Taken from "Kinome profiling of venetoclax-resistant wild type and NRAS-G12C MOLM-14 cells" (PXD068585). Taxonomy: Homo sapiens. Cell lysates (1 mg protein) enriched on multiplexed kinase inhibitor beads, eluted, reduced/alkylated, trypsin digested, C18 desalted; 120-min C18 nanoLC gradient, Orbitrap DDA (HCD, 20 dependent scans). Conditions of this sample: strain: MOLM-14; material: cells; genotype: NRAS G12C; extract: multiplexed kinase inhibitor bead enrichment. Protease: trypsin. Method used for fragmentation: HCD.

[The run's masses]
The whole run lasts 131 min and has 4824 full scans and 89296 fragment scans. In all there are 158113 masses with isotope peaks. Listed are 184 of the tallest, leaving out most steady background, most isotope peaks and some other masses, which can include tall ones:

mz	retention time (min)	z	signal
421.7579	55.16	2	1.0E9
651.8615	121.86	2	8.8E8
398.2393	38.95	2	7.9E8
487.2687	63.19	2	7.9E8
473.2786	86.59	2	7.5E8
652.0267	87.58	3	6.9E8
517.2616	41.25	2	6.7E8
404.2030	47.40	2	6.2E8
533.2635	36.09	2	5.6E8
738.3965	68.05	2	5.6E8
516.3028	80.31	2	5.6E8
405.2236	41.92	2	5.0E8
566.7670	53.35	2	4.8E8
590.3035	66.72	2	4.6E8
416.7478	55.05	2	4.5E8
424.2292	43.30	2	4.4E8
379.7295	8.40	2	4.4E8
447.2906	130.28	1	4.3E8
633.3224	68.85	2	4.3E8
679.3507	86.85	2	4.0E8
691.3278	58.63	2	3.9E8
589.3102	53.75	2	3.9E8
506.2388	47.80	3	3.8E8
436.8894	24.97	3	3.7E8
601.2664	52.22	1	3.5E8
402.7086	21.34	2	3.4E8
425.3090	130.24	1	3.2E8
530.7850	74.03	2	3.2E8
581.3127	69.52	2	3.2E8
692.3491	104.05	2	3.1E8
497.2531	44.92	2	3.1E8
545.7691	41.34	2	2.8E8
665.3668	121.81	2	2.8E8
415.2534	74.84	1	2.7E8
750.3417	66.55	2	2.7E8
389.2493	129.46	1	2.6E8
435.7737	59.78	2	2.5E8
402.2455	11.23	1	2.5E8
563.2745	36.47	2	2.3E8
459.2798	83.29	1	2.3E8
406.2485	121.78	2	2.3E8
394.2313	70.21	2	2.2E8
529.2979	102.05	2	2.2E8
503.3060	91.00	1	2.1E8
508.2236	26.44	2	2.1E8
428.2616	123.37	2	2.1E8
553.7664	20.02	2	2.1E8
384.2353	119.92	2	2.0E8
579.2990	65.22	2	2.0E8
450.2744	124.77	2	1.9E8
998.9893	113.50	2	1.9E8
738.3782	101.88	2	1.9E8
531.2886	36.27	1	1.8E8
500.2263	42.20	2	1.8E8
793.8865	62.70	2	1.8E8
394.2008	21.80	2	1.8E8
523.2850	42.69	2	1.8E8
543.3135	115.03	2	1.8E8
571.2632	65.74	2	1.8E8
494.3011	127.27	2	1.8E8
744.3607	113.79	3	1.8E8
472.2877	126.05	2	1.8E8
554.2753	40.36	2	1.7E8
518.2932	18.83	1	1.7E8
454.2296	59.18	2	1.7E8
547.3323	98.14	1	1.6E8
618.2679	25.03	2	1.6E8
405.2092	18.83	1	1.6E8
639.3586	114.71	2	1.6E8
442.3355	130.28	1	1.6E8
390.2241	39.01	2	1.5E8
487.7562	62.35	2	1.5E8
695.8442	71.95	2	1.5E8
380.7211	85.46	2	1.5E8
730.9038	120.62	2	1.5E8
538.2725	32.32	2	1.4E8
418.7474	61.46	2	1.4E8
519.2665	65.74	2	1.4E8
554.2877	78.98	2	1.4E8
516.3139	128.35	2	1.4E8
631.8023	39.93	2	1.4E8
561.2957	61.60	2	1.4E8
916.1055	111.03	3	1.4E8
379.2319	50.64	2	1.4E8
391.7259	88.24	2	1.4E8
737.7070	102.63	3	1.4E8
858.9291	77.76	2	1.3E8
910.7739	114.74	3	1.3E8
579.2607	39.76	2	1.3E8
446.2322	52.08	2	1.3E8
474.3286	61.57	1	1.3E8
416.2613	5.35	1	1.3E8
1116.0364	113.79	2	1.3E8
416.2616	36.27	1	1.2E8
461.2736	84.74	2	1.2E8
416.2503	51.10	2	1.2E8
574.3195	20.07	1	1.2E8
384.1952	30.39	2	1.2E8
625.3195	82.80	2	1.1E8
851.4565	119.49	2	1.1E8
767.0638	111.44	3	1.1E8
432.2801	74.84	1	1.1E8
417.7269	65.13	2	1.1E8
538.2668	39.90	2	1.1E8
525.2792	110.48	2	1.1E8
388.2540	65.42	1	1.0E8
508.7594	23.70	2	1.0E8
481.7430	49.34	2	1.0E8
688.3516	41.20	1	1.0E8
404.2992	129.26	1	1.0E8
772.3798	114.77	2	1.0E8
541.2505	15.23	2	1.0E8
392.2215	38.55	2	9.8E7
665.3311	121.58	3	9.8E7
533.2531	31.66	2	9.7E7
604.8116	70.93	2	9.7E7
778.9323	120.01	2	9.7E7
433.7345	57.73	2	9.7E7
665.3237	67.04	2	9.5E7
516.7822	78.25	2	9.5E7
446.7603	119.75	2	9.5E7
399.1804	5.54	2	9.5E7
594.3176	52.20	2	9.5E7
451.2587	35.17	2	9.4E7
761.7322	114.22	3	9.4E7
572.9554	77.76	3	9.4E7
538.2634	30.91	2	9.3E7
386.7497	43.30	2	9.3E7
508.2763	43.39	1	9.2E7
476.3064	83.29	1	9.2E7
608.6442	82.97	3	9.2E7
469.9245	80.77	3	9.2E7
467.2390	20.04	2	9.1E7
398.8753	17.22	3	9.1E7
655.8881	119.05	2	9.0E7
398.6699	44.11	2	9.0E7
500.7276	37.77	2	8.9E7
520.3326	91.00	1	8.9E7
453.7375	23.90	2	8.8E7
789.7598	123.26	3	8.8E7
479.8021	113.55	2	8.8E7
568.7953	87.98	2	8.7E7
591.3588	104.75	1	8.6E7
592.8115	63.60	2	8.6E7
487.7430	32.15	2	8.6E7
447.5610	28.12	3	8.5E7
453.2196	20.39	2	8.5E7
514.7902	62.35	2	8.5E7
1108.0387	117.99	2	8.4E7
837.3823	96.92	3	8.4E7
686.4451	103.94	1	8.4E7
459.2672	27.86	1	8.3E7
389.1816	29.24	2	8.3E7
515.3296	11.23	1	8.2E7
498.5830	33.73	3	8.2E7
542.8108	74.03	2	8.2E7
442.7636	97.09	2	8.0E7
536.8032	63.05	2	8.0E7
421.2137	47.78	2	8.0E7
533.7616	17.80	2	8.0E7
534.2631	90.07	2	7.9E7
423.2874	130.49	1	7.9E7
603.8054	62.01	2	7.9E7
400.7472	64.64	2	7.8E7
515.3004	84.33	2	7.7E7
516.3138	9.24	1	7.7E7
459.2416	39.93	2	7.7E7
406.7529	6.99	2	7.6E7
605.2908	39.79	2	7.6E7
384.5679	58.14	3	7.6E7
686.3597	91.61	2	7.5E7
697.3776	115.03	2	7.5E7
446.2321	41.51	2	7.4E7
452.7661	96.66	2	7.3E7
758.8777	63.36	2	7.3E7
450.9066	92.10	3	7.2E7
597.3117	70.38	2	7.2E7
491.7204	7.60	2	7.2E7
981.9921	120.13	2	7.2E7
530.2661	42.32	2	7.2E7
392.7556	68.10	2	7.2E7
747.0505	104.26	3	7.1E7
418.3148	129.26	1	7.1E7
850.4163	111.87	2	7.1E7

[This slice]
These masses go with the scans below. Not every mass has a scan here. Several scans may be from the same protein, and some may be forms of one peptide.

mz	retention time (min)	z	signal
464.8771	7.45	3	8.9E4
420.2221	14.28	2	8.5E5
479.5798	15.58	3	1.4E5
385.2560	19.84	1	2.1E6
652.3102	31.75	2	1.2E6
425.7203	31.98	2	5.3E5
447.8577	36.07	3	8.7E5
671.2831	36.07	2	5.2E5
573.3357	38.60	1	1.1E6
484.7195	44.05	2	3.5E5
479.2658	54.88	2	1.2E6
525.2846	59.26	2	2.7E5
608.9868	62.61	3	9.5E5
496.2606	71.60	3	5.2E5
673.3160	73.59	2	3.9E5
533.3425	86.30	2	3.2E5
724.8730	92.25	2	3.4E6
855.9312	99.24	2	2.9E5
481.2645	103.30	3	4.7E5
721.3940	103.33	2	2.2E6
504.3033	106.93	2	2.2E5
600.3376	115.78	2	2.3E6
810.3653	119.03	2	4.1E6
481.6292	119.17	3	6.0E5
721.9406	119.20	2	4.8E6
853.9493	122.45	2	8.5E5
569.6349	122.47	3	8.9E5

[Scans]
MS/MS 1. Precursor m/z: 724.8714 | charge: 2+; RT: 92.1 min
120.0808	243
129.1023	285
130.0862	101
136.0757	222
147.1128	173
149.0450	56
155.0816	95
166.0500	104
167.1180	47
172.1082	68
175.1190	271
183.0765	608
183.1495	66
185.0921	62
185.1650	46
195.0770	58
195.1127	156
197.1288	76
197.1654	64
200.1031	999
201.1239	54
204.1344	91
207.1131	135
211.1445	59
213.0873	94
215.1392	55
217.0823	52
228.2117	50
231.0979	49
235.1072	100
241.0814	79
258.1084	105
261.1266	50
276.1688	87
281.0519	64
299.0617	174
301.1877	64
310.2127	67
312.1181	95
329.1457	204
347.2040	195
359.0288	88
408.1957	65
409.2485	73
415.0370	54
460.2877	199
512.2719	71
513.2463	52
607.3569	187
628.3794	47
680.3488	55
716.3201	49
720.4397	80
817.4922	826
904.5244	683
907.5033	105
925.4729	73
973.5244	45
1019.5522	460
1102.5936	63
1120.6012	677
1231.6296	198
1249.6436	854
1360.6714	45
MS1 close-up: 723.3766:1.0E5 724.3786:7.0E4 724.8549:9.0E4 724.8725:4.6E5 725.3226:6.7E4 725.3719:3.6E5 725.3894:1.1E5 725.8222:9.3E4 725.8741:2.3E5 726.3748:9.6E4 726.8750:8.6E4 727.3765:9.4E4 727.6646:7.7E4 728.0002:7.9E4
Suggested sequence: AQETDSPLFLATR
Confidence: near certain
Peaks accounted for: 120.0808 [immonium F] | 172.1082 [a2] | 175.1190 [y1] | 183.0765 [b2-NH3] | 183.1495 [int PL-CO] | 185.0921 [int SP] | 200.1031 [b2] | 211.1445 [int PL] | 213.0873 [int ET-H2O] | 217.0823 [int TD] | 231.0979 [int ET] | 258.1084 [int QE] | 276.1688 [y2] | 312.1181 [b3-NH3] | 329.1457 [b3] | 347.2040 [y3] | 409.2485 [y7++] | 460.2877 [y4] | 607.3569 [y5] | 680.3488 [y12-H2O++] | 720.4397 [y6] | 817.4922 [y7] | 904.5244 [y8] | 1019.5522 [y9] | 1102.5936 [y10-H2O] | 1120.6012 [y10] | 1231.6296 [y11-H2O] | 1249.6436 [y11] | 1360.6714 [y12-NH3]

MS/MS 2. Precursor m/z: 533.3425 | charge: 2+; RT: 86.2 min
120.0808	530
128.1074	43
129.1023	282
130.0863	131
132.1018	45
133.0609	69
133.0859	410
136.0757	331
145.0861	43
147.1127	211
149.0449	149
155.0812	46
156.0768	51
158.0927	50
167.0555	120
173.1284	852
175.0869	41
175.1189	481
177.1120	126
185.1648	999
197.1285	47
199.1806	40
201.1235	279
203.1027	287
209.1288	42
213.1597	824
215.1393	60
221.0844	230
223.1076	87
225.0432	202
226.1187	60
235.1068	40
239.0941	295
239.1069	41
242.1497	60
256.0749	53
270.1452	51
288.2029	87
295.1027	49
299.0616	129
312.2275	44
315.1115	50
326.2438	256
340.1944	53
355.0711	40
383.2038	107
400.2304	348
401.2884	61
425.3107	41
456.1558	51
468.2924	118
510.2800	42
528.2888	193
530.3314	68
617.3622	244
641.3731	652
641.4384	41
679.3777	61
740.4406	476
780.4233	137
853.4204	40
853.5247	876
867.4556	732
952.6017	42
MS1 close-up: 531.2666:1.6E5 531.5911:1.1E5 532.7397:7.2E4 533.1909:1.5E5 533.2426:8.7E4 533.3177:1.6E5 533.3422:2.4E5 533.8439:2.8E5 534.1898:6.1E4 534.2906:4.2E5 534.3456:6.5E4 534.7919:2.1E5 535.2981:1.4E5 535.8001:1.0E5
Suggested sequence: LVLVLQPQR
Confidence: near certain
Peaks accounted for: 158.0927 [y1-NH3] | 175.1189 [y1] | 185.1648 [a2] | 213.1597 [b2] | 226.1187 [int QP] | 242.1497 [int LQ] | 312.2275 [int VLV] | 326.2438 [b3] | 383.2038 [y3-NH3] | 400.2304 [y3] | 425.3107 [b4] | 510.2800 [y4-H2O] | 528.2888 [y4] | 641.3731 [y5] | 740.4406 [y6] | 853.5247 [y7] | 952.6017 [y8]

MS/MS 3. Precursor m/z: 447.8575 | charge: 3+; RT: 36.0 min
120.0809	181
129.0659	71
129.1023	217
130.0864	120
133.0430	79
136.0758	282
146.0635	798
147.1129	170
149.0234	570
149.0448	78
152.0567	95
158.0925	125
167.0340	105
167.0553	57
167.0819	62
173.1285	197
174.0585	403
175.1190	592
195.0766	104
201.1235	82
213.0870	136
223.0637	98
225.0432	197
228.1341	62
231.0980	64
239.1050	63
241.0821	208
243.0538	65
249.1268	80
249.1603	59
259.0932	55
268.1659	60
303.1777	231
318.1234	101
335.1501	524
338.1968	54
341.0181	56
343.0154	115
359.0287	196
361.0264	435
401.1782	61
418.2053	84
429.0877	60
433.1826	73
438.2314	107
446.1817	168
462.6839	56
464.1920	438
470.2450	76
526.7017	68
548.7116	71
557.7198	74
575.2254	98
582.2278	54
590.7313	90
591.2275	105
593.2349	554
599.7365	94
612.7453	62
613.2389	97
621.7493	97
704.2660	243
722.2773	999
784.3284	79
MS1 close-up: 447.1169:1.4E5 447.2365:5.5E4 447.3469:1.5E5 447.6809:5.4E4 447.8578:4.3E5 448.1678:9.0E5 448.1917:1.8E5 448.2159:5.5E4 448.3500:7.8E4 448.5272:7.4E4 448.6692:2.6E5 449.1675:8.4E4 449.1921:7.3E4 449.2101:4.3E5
Suggested sequence: VQEGETIEDGAR with a calcium ion in place of two protons (+37.947 Da) (unlocalised)
Confidence: toss-up
Peaks accounted for: 158.0925 [y1-NH3] | 175.1190 [y1] | 228.1341 [b2] | 303.1777 [y3] | 401.1782 [y4-NH3] | 418.2053 [y4] | 548.7116 [y10-H2O++] | 557.7198 [y10++] | 612.7453 [y11-H2O++] | 613.2389 [y11-NH3++] | 621.7493 [y11++]

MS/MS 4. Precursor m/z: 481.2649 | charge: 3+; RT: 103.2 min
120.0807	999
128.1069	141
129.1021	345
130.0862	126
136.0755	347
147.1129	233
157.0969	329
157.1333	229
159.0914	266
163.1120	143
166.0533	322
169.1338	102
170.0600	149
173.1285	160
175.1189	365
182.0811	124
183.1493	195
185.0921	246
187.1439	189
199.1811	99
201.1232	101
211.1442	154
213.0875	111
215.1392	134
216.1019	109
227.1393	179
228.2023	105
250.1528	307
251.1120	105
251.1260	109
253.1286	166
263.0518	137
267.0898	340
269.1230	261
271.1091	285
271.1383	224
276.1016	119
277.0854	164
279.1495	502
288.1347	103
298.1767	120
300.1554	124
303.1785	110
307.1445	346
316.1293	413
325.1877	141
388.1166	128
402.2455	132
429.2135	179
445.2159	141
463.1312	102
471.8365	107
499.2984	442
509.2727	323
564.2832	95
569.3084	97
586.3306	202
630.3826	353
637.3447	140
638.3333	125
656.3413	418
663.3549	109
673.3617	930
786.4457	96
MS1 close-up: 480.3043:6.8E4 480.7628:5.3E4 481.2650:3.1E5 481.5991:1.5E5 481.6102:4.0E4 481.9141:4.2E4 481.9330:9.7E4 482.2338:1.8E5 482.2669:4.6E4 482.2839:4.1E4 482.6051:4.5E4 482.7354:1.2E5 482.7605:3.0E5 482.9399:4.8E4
Suggested sequence: SPPLNFLSSPVQR
Confidence: near certain
Peaks accounted for: 120.0807 [immonium F] | 157.0969 [a2] | 175.1189 [y1] | 185.0921 [b2] | 250.1528 [y4++] | 303.1785 [y2] | 325.1877 [int PLN] | 402.2455 [y3] | 499.2984 [y4] | 509.2727 [b5] | 569.3084 [y5-NH3] | 586.3306 [y5] | 638.3333 [b6-H2O] | 656.3413 [b6] | 673.3617 [y6] | 786.4457 [y7]

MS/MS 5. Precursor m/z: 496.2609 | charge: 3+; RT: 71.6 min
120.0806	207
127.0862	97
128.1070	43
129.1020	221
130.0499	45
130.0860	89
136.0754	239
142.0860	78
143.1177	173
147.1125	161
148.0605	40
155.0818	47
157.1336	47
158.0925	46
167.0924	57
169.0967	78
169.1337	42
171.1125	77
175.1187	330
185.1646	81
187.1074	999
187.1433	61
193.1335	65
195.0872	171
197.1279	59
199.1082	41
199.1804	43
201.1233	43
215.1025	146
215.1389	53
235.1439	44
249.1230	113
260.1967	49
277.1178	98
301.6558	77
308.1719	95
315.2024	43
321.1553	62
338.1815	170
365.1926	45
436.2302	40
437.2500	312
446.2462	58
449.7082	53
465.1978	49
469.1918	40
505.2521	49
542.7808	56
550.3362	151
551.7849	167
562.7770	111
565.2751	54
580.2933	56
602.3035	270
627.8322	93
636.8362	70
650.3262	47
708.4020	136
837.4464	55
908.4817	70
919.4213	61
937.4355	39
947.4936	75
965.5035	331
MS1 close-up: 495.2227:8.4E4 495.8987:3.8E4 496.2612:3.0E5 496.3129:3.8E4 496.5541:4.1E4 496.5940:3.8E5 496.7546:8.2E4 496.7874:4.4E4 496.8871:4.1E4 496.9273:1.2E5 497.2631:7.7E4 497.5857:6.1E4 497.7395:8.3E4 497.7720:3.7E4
Suggested sequence: DVLGHGAEGTIVYR
Confidence: near certain
Peaks accounted for: 136.0754 [immonium Y] | 143.1177 [int LG-CO] | 158.0925 [y1-NH3] | 167.0924 [int GH-CO] | 171.1125 [int LG] | 175.1187 [y1] | 187.1074 [a2] | 187.1433 [int TI-CO] | 195.0872 [int GH] | 197.1279 [int TI-H2O] | 215.1025 [b2] | 215.1389 [int TI] | 308.1719 [int LGH] | 321.1553 [y2-NH3] | 338.1815 [y2] | 365.1926 [int LGHG] | 437.2500 [y3] | 542.7808 [y10-H2O++] | 550.3362 [y4] | 551.7849 [y10++] | 580.2933 [y11++] | 627.8322 [y12-H2O++] | 636.8362 [y12++] | 650.3262 [b7] | 708.4020 [y6] | 837.4464 [y7] | 908.4817 [y8] | 919.4213 [b10-H2O] | 937.4355 [b10] | 947.4936 [y9-H2O] | 965.5035 [y9]

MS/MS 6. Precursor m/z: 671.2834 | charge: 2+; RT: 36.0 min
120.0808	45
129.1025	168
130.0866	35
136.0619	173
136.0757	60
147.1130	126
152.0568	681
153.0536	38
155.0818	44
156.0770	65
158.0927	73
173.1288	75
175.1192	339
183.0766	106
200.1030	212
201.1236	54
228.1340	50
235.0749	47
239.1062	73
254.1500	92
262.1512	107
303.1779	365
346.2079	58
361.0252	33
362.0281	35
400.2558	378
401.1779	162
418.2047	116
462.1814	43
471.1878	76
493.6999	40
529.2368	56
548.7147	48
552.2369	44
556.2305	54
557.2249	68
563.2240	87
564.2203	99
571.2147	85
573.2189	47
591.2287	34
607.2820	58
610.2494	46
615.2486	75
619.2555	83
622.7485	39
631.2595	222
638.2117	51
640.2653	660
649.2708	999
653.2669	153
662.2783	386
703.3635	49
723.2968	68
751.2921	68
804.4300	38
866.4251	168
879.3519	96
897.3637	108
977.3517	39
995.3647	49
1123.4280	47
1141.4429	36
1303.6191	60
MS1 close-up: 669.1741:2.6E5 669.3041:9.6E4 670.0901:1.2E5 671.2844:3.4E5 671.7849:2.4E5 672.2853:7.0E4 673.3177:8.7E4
Suggested sequence: VQEGETIEDGAR and a calcium ion in place of two protons (+37.947 Da), position not fixed by the fragments
Confidence: long shot
Peaks accounted for: 158.0927 [y1-NH3] | 175.1192 [y1] | 228.1340 [b2] | 303.1779 [y3] | 401.1779 [y4-NH3] | 418.2047 [y4] | 529.2368 [y5-H2O] | 548.7147 [y10-H2O++] | 662.2783 [precursor-H2O++]

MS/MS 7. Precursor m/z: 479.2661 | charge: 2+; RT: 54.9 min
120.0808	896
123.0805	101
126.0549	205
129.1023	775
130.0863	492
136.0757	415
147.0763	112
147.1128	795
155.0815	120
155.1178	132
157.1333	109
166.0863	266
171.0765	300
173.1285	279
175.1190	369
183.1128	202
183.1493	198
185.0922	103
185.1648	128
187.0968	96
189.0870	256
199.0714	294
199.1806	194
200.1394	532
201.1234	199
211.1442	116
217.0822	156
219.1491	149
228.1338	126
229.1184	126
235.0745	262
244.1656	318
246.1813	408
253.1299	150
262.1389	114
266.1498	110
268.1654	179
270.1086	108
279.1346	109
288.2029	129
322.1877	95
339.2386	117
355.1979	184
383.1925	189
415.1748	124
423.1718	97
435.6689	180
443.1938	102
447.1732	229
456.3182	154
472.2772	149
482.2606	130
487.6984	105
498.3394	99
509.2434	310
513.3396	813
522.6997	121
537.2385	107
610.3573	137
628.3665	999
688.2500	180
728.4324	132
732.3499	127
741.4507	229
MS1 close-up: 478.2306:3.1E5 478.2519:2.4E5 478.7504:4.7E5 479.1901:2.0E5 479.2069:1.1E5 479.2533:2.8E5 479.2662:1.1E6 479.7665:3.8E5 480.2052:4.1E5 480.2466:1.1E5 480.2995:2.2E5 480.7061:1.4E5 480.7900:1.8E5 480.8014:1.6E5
Suggested sequence: ESLDGPIVK
Confidence: near certain
Peaks accounted for: 129.1023 [y1-H2O] | 130.0863 [y1-NH3] | 147.1128 [y1] | 189.0870 [a2] | 199.0714 [b2-H2O] | 217.0822 [b2] | 246.1813 [y2] | 268.1654 [int GPI] | 270.1086 [int DGP] | 383.1925 [int LDGP] | 456.3182 [y4] | 513.3396 [y5] | 610.3573 [y6-H2O] | 628.3665 [y6] | 741.4507 [y7]

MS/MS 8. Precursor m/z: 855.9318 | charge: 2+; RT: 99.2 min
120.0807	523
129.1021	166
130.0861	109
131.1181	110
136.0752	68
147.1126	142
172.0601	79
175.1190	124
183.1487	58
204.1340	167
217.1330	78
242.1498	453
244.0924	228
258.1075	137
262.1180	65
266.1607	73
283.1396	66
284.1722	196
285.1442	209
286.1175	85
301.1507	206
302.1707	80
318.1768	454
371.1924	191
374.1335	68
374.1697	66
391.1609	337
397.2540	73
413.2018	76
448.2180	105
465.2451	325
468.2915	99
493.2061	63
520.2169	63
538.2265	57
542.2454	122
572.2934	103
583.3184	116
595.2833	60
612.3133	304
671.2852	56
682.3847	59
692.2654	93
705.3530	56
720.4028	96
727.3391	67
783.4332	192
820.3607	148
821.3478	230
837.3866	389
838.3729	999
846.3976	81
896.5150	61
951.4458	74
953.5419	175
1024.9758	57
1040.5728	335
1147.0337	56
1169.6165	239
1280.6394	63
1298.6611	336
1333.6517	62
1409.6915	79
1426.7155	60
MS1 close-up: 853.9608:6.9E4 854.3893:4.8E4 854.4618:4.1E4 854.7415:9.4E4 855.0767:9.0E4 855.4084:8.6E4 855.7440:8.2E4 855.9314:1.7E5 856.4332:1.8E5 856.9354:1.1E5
Suggested sequence: [+42.0106]-ELQEESGLTVDALHK
Confidence: very likely
Peaks accounted for: 129.1021 [y1-H2O] | 130.0861 [y1-NH3] | 147.1126 [y1] | 172.0601 [b1] | 266.1607 [y2-H2O] | 284.1722 [y2] | 285.1442 [b2] | 371.1924 [int LQE] | 397.2540 [y3] | 413.2018 [b3] | 468.2915 [y4] | 542.2454 [b4] | 583.3184 [y5] | 671.2852 [b5] | 682.3847 [y6] | 705.3530 [y13-NH3++] | 783.4332 [y7] | 896.5150 [y8] | 953.5419 [y9] | 1040.5728 [y10] | 1169.6165 [y11] | 1280.6394 [y12-H2O] | 1298.6611 [y12] | 1409.6915 [b13-H2O] | 1426.7155 [y13]

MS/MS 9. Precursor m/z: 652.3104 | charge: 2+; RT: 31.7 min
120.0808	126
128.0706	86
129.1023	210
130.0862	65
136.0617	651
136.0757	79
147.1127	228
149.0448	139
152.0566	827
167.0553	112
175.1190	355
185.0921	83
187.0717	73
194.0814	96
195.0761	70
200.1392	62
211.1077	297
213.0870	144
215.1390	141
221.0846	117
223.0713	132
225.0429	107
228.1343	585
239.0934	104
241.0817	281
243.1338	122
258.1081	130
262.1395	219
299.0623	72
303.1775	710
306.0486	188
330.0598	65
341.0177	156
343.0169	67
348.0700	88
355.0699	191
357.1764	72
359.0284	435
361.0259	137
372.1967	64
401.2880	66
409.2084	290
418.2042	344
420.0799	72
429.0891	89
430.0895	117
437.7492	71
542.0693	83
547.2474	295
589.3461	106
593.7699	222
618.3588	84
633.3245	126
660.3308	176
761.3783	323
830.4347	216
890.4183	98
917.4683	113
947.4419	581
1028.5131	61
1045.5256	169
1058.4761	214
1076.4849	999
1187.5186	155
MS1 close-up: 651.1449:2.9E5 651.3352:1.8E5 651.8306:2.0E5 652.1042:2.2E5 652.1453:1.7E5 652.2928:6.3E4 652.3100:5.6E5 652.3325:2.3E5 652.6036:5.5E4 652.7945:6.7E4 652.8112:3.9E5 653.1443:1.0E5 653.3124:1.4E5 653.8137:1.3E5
Suggested sequence: VQEGETIEDGAR
Confidence: near certain
Peaks accounted for: 175.1190 [y1] | 187.0717 [int EG] | 200.1392 [a2] | 211.1077 [b2-NH3] | 215.1390 [int TI] | 228.1343 [b2] | 243.1338 [int IE] | 258.1081 [int QE] | 303.1775 [y3] | 357.1764 [b3] | 418.2042 [y4] | 547.2474 [y5] | 593.7699 [y11-H2O++] | 660.3308 [y6] | 761.3783 [y7] | 890.4183 [y8] | 947.4419 [y9] | 1076.4849 [y10] | 1187.5186 [y11-NH3]

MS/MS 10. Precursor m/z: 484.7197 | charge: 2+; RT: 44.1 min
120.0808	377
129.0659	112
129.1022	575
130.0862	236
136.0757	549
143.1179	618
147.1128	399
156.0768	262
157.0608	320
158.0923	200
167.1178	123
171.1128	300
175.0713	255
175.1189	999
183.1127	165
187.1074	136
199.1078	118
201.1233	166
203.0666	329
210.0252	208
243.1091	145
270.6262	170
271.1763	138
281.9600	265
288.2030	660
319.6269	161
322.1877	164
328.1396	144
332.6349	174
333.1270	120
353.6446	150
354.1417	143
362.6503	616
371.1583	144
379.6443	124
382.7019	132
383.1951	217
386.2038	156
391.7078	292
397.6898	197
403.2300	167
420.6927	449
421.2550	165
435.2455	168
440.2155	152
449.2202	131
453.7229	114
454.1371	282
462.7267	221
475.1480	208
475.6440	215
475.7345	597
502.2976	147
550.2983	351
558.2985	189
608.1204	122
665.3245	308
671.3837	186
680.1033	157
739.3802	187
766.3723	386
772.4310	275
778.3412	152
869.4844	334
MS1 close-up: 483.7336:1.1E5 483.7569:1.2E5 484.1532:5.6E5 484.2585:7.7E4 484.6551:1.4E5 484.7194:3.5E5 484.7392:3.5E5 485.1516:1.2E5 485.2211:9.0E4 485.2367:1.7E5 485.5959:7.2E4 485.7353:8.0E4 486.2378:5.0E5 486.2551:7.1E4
Suggested sequence: SDTDEVFR
Confidence: near certain
Peaks accounted for: 120.0808 [immonium F] | 158.0923 [y1-NH3] | 175.0713 [a2] | 175.1189 [y1] | 203.0666 [b2] | 322.1877 [y2] | 421.2550 [y3] | 550.2983 [y4] | 665.3245 [y5] | 766.3723 [y6]

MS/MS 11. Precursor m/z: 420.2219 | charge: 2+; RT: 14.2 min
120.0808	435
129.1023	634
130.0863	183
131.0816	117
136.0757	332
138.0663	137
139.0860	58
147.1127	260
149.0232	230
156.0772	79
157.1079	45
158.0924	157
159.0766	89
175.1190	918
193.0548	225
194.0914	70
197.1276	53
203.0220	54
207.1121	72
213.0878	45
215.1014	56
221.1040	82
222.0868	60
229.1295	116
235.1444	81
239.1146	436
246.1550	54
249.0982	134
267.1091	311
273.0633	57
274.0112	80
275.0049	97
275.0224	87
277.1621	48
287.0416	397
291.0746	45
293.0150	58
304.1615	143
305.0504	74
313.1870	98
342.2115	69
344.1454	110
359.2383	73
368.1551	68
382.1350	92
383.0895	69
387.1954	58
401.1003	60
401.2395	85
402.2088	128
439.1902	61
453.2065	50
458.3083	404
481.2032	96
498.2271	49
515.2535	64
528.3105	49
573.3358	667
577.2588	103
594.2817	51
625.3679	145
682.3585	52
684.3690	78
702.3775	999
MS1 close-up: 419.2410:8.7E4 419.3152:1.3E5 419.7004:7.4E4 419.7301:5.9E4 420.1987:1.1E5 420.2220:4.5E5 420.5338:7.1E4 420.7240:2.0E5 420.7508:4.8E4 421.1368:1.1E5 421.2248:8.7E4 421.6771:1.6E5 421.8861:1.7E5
Suggested sequence: HEDVIAR
Confidence: near certain
Peaks accounted for: 157.1079 [y1-H2O] | 158.0924 [y1-NH3] | 175.1190 [y1] | 215.1014 [int DV] | 229.1295 [y2-NH3] | 239.1146 [a2] | 246.1550 [y2] | 249.0982 [b2-H2O] | 267.1091 [b2] | 342.2115 [y3-NH3] | 344.1454 [int EDV] | 359.2383 [y3] | 382.1350 [b3] | 453.2065 [a4] | 458.3083 [y4] | 481.2032 [b4] | 573.3358 [y5] | 594.2817 [b5] | 684.3690 [y6-H2O] | 702.3775 [y6]

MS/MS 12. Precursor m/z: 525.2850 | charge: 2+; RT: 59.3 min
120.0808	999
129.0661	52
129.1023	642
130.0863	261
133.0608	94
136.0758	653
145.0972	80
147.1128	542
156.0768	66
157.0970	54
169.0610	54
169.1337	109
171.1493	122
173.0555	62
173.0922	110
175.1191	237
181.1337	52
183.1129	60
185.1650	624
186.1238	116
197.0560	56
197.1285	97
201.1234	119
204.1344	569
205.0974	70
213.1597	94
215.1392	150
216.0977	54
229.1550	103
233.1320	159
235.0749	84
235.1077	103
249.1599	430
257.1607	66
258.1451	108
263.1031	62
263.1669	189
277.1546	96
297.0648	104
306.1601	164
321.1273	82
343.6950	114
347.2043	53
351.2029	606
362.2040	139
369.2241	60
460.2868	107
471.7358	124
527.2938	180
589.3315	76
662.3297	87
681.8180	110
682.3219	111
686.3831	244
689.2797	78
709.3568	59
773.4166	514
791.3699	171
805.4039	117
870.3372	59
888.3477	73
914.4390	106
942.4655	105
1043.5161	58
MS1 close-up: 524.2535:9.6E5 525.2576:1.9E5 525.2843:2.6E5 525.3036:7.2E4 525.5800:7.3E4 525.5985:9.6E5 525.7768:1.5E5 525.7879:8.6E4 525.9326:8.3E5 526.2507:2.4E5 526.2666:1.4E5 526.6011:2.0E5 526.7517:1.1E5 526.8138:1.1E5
Suggested sequence: YISPEIATR
Confidence: near certain
Peaks accounted for: 136.0758 [immonium Y] | 175.1191 [y1] | 249.1599 [a2] | 277.1546 [b2] | 343.6950 [y6++] | 347.2043 [y3] | 460.2868 [y4] | 589.3315 [y5] | 686.3831 [y6] | 773.4166 [y7]

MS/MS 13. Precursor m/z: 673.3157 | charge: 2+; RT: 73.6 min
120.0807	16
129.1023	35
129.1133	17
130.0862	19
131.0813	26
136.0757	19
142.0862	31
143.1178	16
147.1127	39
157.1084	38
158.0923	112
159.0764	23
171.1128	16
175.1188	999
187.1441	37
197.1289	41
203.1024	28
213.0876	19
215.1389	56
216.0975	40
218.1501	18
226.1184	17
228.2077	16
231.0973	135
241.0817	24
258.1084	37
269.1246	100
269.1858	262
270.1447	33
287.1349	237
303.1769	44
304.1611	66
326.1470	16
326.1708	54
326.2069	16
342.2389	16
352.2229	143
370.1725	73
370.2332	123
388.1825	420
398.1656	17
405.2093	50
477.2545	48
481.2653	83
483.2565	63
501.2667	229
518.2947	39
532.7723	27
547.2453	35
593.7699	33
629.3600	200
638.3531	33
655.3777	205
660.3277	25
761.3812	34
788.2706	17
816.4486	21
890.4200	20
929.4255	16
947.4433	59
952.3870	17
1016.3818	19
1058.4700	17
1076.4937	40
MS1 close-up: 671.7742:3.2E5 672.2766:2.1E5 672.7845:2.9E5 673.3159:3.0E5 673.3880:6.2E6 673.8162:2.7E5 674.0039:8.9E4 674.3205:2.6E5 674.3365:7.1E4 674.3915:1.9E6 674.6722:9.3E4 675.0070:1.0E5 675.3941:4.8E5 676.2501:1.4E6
Compared with scan 9, the neutral mass is about 42.01 Da heavier. Shared peaks include scan 9's y1, y3, y5, y6, y7, y8, y9 and y10. Shifted by that mass: scan 9's b2 to 270.1447.
Suggested sequence: [+42.0106]-VQEGETIEDGAR
Confidence: very likely
Peaks accounted for: 129.1133 [immonium R] | 142.0862 [b1] | 157.1084 [y1-H2O] | 158.0923 [y1-NH3] | 175.1188 [y1] | 270.1447 [b2] | 303.1769 [y3] | 547.2453 [y5] | 593.7699 [y11-H2O++] | 660.3277 [y6] | 761.3812 [y7] | 890.4200 [y8] | 929.4255 [y9-H2O] | 947.4433 [y9] | 1058.4700 [y10-H2O] | 1076.4937 [y10]

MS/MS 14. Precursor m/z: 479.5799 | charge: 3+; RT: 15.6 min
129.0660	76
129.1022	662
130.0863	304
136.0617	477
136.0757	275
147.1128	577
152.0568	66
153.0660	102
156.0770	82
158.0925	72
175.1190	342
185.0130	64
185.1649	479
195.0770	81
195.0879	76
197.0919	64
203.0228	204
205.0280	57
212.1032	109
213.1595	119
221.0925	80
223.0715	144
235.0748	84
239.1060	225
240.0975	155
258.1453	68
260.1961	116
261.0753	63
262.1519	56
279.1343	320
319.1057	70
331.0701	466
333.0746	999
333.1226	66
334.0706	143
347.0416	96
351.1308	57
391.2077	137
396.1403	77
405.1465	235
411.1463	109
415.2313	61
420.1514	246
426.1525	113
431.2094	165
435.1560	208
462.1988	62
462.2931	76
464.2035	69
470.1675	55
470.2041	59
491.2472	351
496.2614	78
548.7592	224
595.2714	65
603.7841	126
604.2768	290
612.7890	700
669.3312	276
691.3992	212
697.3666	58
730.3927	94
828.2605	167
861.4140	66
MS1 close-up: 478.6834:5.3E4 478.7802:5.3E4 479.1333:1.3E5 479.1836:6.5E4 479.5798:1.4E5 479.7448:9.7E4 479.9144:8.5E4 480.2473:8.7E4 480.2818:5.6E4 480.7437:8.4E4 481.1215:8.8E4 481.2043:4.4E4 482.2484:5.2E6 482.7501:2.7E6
Suggested sequence: VIQDAEERPHSR
Confidence: near certain
Peaks accounted for: 158.0925 [y1-NH3] | 175.1190 [y1] | 185.1649 [a2] | 213.1595 [b2] | 262.1519 [y2] | 391.2077 [y6++] | 491.2472 [y8++] | 496.2614 [y4] | 548.7592 [y9++] | 603.7841 [y10-H2O++] | 604.2768 [y10-NH3++] | 612.7890 [y10++] | 669.3312 [y11++]

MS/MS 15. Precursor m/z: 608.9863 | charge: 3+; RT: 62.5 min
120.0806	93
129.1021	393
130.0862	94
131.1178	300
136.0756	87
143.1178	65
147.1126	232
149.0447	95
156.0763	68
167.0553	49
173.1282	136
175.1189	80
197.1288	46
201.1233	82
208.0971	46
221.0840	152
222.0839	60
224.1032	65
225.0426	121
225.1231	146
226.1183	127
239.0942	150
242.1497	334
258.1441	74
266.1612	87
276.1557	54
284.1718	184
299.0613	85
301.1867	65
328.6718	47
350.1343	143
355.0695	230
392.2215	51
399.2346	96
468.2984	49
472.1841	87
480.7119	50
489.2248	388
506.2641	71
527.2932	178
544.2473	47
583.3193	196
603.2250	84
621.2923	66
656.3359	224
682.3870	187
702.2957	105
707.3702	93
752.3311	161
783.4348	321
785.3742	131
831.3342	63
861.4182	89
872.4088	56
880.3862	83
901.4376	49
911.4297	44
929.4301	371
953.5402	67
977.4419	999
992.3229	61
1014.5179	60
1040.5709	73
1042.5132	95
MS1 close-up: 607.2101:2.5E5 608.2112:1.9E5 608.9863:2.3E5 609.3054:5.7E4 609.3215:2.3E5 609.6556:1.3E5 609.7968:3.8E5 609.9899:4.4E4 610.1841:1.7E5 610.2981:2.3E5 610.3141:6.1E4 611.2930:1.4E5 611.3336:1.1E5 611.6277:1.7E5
Against scan 8, the neutral mass is about 114.09 Da heavier. Recurring here: scan 8's y1, y2, y5, y6, y7, y9 and y10. Moved by the same mass: that scan's b2 to 399.2346 (b3 here), b3 to 527.2932 (b4 here), b4 to 656.3359 (b5 here), b5 to 785.3742 (b6 here).
Suggested sequence: RELQEESGLTVDALHK
Confidence: near certain
Peaks accounted for: 129.1021 [y1-H2O] | 130.0862 [y1-NH3] | 147.1126 [y1] | 258.1441 [int SGL] | 266.1612 [y2-H2O] | 284.1718 [y2] | 328.6718 [b5++] | 392.2215 [y7++] | 399.2346 [b3] | 527.2932 [b4] | 583.3193 [y5] | 656.3359 [b5] | 682.3870 [y6] | 783.4348 [y7] | 785.3742 [b6] | 872.4088 [b7] | 901.4376 [a8] | 929.4301 [b8] | 953.5402 [y9] | 1014.5179 [a9] | 1040.5709 [y10] | 1042.5132 [b9]
Probable second peptide in the scan: IQPQMDMVEK [z=2] - 242.1497 [b2] | 276.1557 [y2] | 506.2641 [y4] | 621.2923 [y5] | 752.3311 [y6] | 880.3862 [y7] | 977.4419 [y8]

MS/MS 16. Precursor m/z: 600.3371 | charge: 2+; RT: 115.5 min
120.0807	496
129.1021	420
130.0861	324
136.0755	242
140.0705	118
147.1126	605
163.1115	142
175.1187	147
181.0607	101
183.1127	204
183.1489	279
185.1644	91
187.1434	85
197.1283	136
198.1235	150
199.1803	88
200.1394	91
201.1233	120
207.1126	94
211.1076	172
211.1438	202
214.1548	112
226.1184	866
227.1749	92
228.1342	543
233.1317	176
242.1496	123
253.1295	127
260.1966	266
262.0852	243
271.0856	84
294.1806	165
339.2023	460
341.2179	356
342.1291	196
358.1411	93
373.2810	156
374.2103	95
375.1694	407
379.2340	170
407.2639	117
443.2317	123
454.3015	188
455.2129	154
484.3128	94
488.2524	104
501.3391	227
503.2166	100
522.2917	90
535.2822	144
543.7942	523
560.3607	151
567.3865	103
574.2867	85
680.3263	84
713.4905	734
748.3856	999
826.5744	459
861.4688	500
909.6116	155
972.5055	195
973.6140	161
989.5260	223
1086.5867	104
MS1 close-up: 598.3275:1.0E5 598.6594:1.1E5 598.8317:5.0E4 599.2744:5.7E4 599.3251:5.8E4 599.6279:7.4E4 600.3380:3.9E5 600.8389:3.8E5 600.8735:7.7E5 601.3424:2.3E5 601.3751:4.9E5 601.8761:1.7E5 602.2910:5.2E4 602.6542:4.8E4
Suggested sequence: IPQLPEDLFK
Confidence: near certain
Peaks accounted for: 120.0807 [immonium F] | 129.1021 [y1-H2O] | 130.0861 [y1-NH3] | 147.1126 [y1] | 183.1489 [a2] | 211.1438 [b2] | 294.1806 [y2] | 339.2023 [b3] | 342.1291 [int PED] | 407.2639 [y3] | 455.2129 [int LPED] | 522.2917 [y4] | 535.2822 [y9-NH3++] | 543.7942 [y9++] | 680.3263 [int PQLPED] | 748.3856 [y6] | 861.4688 [y7] | 972.5055 [y8-NH3] | 989.5260 [y8] | 1086.5867 [y9]
Probable second peptide in the scan: LNM[+15.9949]ILVQILK [z=2] - 228.1342 [b2] | 260.1966 [y2] | 373.2810 [y3] | 375.1694 [b3] | 488.2524 [b4] | 501.3391 [y4] | 713.4905 [y6] | 826.5744 [y7] | 973.6140 [y8]

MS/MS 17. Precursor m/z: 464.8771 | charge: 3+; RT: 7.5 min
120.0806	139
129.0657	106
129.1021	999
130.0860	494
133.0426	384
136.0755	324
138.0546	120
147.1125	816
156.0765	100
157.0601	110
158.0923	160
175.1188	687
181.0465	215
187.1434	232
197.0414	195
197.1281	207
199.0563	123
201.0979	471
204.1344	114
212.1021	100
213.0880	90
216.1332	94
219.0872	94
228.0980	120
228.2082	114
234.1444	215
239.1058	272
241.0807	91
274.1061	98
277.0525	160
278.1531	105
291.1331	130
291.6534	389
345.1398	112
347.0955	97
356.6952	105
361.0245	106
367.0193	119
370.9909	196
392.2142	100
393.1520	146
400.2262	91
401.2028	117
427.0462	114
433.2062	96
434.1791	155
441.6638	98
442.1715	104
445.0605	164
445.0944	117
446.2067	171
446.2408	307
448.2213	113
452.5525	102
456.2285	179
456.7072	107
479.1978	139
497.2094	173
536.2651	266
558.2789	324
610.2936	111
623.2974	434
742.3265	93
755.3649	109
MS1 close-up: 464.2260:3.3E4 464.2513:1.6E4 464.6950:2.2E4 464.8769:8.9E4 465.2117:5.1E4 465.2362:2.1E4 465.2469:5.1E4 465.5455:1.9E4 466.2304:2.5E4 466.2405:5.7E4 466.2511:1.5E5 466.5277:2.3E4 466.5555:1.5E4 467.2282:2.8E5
Suggested sequence: ASNHSLC[+57.0215]SGSSASK
Confidence: near certain
Peaks accounted for: 129.1021 [y1-H2O] | 130.0860 [y1-NH3] | 133.0426 [immonium C(cam)] | 147.1125 [y1] | 216.1332 [y2-H2O] | 234.1444 [y2] | 392.2142 [y4] | 393.1520 [b4-NH3] | 479.1978 [b5-H2O] | 497.2094 [b5] | 536.2651 [y6] | 610.2936 [b6] | 623.2974 [y7]

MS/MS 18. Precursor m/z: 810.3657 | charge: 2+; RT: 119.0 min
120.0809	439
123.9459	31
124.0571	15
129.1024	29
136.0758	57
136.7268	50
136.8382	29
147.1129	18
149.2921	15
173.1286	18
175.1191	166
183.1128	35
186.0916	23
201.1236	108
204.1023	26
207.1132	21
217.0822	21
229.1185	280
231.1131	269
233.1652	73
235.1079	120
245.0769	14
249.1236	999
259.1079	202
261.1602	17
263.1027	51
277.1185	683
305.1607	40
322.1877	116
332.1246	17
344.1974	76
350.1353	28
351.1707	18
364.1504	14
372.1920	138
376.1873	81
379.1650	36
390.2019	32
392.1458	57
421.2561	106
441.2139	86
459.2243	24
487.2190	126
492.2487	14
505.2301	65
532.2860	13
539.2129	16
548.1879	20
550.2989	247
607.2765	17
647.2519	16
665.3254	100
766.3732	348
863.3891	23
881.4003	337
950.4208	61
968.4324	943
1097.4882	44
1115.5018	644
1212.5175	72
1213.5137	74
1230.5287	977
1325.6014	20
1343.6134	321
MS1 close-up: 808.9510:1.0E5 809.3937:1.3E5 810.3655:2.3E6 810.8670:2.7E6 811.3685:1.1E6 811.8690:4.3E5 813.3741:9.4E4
Compared with scan 10, the neutral mass is about 651.29 Da heavier. Recurring here: scan 10's y1, y2, y3, y4, y5 and y6.
Suggested sequence: EFIDFSDTDEVFR
Confidence: near certain
Peaks accounted for: 120.0809 [immonium F] | 175.1191 [y1] | 201.1236 [int ID-CO] | 207.1132 [int FS-CO] | 217.0822 [int DT] | 229.1185 [int ID] | 233.1652 [int FI-CO] | 235.1079 [int FS] | 245.0769 [int DE] | 249.1236 [a2] | 259.1079 [b2-H2O] | 261.1602 [int FI] | 263.1027 [int DF] | 277.1185 [b2] | 305.1607 [y2-NH3] | 322.1877 [y2] | 332.1246 [int DFS-H2O] | 350.1353 [int DFS] | 372.1920 [b3-H2O] | 376.1873 [int FID] | 390.2019 [b3] | 421.2561 [y3] | 487.2190 [b4-H2O] | 505.2301 [b4] | 532.2860 [y4-H2O] | 550.2989 [y4] | 665.3254 [y5] | 766.3732 [y6] | 863.3891 [y7-H2O] | 881.4003 [y7] | 950.4208 [y8-H2O] | 968.4324 [y8] | 1097.4882 [y9-H2O] | 1115.5018 [y9] | 1212.5175 [y10-H2O] | 1213.5137 [y10-H2O iso1] | 1230.5287 [y10] | 1325.6014 [y11-H2O] | 1343.6134 [y11]

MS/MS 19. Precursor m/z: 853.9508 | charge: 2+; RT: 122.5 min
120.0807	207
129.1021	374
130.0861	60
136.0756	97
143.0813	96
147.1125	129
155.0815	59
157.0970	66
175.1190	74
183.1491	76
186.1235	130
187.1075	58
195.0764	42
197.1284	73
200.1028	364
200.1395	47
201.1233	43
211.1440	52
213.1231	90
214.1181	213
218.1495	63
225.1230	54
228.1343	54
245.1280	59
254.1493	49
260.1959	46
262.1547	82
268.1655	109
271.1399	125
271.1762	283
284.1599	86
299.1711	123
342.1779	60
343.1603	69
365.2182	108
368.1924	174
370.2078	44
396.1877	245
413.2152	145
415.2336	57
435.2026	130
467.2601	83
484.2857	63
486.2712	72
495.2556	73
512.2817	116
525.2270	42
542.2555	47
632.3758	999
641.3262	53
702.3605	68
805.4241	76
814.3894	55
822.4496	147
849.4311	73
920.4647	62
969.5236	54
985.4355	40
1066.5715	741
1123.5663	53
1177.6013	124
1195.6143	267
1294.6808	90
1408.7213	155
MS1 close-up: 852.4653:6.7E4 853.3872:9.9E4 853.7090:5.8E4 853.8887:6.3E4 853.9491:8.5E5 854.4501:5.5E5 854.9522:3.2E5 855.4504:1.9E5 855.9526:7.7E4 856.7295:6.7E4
Suggested sequence: AAGVNVEPFW[+3.9949]PGLFAK
Confidence: very likely
Peaks accounted for: 120.0807 [immonium F] | 129.1021 [y1-H2O] | 130.0861 [y1-NH3] | 143.0813 [b2] | 147.1125 [y1] | 155.0815 [int PG] | 157.0970 [int GV] | 186.1235 [int VN-CO] | 200.1028 [b3] | 200.1395 [y2-H2O] | 201.1233 [y2-NH3] | 214.1181 [int VN] | 218.1495 [y2] | 228.1343 [int AGV] | 245.1280 [int PF] | 268.1655 [int PGL] | 271.1399 [int GVN] | 271.1762 [a4] | 299.1711 [b4] | 342.1779 [int AGVN] | 343.1603 [int NVE] | 365.2182 [y3] | 370.2078 [int GVNV] | 396.1877 [b5-NH3] | 413.2152 [b5] | 415.2336 [int PGLF] | 435.2026 [int PFW[+3.9949]] | 484.2857 [a6] | 486.2712 [int PGLFA] | 495.2556 [b6-NH3] | 512.2817 [b6] | 632.3758 [y6] | 641.3262 [b7] | 702.3605 [int PFW[+3.9949]PGL] | 805.4241 [y7-NH3] | 822.4496 [y7] | 969.5236 [y8] | 1066.5715 [y9] | 1177.6013 [y10-H2O] | 1195.6143 [y10] | 1294.6808 [y11] | 1408.7213 [y12]

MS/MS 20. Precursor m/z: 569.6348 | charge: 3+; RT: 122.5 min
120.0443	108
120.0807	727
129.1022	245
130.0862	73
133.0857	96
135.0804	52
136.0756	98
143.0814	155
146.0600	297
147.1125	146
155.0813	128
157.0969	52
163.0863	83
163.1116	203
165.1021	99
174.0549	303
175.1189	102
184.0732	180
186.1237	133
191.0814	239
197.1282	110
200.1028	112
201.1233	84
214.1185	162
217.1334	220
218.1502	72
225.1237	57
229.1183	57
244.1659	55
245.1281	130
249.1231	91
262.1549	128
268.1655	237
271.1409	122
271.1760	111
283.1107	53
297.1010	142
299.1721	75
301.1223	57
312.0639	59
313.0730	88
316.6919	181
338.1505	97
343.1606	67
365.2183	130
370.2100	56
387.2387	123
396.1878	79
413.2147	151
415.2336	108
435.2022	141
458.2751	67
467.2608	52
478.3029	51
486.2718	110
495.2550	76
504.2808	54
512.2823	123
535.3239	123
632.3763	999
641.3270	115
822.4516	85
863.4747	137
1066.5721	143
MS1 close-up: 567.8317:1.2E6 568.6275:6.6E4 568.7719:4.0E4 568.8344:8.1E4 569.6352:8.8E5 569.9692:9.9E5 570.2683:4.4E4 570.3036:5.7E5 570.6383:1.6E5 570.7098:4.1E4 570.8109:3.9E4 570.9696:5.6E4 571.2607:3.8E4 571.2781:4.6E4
Same neutral mass as scan 19, at another charge and at about the same time. Shared peaks include that scan's b6, b7, y1, y2, y3, y6, y7 and y9.
Suggested sequence: AAGVNVEPFW[+3.9949]PGLFAK
Confidence: very likely
Peaks accounted for: 120.0807 [immonium F] | 129.1022 [y1-H2O] | 130.0862 [y1-NH3] | 143.0814 [b2] | 147.1125 [y1] | 155.0813 [int PG] | 157.0969 [int GV] | 186.1237 [int VN-CO] | 200.1028 [b3] | 201.1233 [y2-NH3] | 214.1185 [int VN] | 217.1334 [int PF-CO] | 218.1502 [y2] | 229.1183 [int VE] | 245.1281 [int PF] | 268.1655 [y5++] | 271.1409 [int GVN] | 271.1760 [a4] | 299.1721 [b4] | 316.6919 [y6++] | 338.1505 [int FW[+3.9949]] | 343.1606 [int NVE] | 365.2183 [y3] | 370.2100 [int GVNV] | 396.1878 [b5-NH3] | 413.2147 [b5] | 415.2336 [int PGLF] | 435.2022 [int PFW[+3.9949]] | 478.3029 [y4] | 486.2718 [int PGLFA] | 495.2550 [b6-NH3] | 512.2823 [b6] | 535.3239 [y5] | 632.3763 [y6] | 641.3270 [b7] | 822.4516 [y7] | 1066.5721 [y9]

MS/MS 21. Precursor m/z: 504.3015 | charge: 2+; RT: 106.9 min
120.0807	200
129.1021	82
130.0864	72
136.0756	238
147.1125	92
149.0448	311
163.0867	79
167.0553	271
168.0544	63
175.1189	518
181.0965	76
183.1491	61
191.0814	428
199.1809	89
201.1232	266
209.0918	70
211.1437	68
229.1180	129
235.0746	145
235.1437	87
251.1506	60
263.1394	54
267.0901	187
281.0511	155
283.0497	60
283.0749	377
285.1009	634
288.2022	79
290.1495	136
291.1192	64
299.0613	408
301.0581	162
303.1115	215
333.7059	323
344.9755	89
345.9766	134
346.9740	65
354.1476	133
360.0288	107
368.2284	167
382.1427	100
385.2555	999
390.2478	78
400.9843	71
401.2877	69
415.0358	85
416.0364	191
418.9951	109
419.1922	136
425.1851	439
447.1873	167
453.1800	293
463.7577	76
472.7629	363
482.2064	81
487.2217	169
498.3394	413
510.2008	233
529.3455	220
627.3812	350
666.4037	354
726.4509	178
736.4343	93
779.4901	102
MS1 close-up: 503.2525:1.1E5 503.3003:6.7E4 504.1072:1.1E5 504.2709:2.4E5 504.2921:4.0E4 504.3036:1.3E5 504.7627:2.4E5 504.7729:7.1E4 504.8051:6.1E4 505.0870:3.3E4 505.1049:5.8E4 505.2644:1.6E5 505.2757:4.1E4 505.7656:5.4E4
Suggested sequence: DLIHQLLR
Confidence: near certain
Peaks accounted for: 175.1189 [y1] | 201.1232 [a2] | 229.1180 [b2] | 288.2022 [y2] | 333.7059 [y5++] | 390.2478 [y6++] | 401.2877 [y3] | 529.3455 [y4] | 666.4037 [y5] | 779.4901 [y6]

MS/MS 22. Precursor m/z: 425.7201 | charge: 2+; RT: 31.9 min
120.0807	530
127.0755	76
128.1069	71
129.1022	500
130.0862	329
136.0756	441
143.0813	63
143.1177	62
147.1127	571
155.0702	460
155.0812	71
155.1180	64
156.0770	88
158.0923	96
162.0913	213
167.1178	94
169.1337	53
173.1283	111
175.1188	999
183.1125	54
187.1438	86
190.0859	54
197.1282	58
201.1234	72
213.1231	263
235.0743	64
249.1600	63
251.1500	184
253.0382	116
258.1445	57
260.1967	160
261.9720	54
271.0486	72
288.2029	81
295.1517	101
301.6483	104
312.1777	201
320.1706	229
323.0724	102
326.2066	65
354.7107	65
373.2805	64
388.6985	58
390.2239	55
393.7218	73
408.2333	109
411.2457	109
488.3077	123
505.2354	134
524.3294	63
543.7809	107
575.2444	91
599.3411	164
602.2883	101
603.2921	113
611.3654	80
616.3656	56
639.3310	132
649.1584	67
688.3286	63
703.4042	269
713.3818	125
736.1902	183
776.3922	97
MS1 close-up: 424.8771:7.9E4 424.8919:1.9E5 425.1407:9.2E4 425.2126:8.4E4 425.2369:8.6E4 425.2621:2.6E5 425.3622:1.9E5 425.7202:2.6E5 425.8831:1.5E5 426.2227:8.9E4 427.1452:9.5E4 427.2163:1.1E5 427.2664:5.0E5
Suggested sequence: M[+15.9949]SQDLLK
Confidence: near certain
Peaks accounted for: 129.1022 [y1-H2O] | 130.0862 [y1-NH3] | 147.1127 [y1] | 235.0743 [b2] | 260.1967 [y2] | 373.2805 [y3] | 393.7218 [precursor-CH4SO++] | 488.3077 [y4] | 599.3411 [y5-NH3] | 616.3656 [y5] | 703.4042 [y6]

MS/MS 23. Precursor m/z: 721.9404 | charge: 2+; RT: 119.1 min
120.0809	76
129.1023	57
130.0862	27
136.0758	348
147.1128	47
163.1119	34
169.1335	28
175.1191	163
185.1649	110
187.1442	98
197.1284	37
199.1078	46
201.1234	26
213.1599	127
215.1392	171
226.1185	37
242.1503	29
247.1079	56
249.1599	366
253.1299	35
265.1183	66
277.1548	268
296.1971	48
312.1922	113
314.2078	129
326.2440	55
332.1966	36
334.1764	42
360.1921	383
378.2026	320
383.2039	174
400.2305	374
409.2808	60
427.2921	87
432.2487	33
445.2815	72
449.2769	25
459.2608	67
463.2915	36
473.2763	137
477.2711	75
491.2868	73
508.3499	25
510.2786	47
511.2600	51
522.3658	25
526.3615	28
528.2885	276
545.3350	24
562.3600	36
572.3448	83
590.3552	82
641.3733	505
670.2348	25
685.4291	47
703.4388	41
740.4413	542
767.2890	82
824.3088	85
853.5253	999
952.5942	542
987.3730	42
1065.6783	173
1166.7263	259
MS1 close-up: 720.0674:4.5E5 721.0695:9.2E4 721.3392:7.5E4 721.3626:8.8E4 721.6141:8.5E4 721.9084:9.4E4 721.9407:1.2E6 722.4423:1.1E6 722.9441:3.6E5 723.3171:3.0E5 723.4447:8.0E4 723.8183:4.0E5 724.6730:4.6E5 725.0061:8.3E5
Against scan 2, the neutral mass is about 377.20 Da heavier. Recurring here: that scan's y1, y3, y4, y5, y6, y7 and y8. Shifted by that mass: scan 2's b2 to 590.3552 (b5 here), b3 to 703.4388 (b6 here).
Suggested sequence: LYTLVLVLQPQR
Confidence: near certain
Peaks accounted for: 136.0758 [immonium Y] | 175.1191 [y1] | 185.1649 [int LV-CO] | 187.1442 [int TL-CO] | 197.1284 [int TL-H2O] | 213.1599 [int LV] | 215.1392 [int TL] | 226.1185 [int QP] | 242.1503 [int LQ] | 247.1079 [int YT-H2O] | 249.1599 [a2] | 265.1183 [int YT] | 277.1548 [b2] | 296.1971 [int TLV-H2O] | 314.2078 [int TLV] | 326.2440 [int LVL] | 360.1921 [b3-H2O] | 378.2026 [b3] | 383.2039 [y3-NH3] | 400.2305 [y3] | 427.2921 [int TLVL] | 463.2915 [a4] | 473.2763 [b4-H2O] | 477.2711 [int YTLV] | 491.2868 [b4] | 510.2786 [y4-H2O] | 511.2600 [y4-NH3] | 528.2885 [y4] | 562.3600 [a5] | 572.3448 [b5-H2O] | 590.3552 [b5] | 641.3733 [y5] | 685.4291 [b6-H2O] | 703.4388 [b6] | 740.4413 [y6] | 853.5253 [y7] | 952.5942 [y8] | 1065.6783 [y9] | 1166.7263 [y10]

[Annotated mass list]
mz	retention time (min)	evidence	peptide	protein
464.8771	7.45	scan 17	ASNHSLC[+57.0215]SGSSASK	ERN1
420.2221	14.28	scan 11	HEDVIAR	ERN1
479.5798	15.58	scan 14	VIQDAEERPHSR	PLK4
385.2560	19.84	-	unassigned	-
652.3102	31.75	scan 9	VQEGETIEDGAR	NUDT1
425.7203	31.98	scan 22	M[+15.9949]SQDLLK	XPO4
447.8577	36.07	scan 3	VQEGETIEDGAR with a calcium ion in place of two protons (+37.947 Da) (unlocalised) (only a guess)	NUDT1, if the peptide is right
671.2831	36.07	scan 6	VQEGETIEDGAR plus a calcium ion in place of two protons (+37.947 Da), site not determined (only a guess)	NUDT1, if the peptide is right
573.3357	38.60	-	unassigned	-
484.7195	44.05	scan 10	SDTDEVFR	XPO4
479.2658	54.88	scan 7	ESLDGPIVK	ERN1
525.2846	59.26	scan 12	YISPEIATR	PLK4
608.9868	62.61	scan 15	RELQEESGLTVDALHK	NUDT1
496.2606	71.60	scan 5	DVLGHGAEGTIVYR	ERN1
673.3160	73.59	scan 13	[+42.0106]-VQEGETIEDGAR	NUDT1
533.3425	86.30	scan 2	LVLVLQPQR	NUDT1
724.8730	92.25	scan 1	AQETDSPLFLATR	XPO4
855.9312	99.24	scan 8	[+42.0106]-ELQEESGLTVDALHK	NUDT1
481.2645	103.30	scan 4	SPPLNFLSSPVQR	XPO4
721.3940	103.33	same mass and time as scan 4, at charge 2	SPPLNFLSSPVQR	XPO4
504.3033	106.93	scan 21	DLIHQLLR	PLK4
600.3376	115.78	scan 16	IPQLPEDLFK	XPO4
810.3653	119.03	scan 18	EFIDFSDTDEVFR	XPO4
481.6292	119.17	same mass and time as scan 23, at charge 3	LYTLVLVLQPQR	NUDT1
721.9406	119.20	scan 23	LYTLVLVLQPQR	NUDT1
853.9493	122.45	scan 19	AAGVNVEPFW[+3.9949]PGLFAK	RPLP1
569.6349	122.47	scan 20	AAGVNVEPFW[+3.9949]PGLFAK	RPLP1

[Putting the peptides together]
- Scans 1, 4, 10, 16, 18 and 22: 6 peptides of Exportin-4 (XPO4, Q9C0E2). These scans cover residues 737-749, 925-937, 966-972, 995-1004 and 1039-1051 of its 1151 residues.
- Scans 2, 8, 9, 13, 15 and 23: 5 peptides of Oxidized purine nucleoside triphosphate hydrolase (NUDT1, P36639). These scans cover residues 6-17 and 39-66 of its 156 residues. Scans 3 and 6 may belong here too.
- Scans 5, 7, 11 and 17: 4 peptides of Serine/threonine-protein kinase/endoribonuclease IRE1 (ERN1, O75460). These scans cover residues 532-545, 575-588, 800-806 and 852-860 of its 977 residues.
- Scans 12, 14 and 21: 3 peptides of Serine/threonine-protein kinase PLK4 (PLK4, O00444). These scans cover residues 177-185, 240-247 and 360-371 of its 970 residues.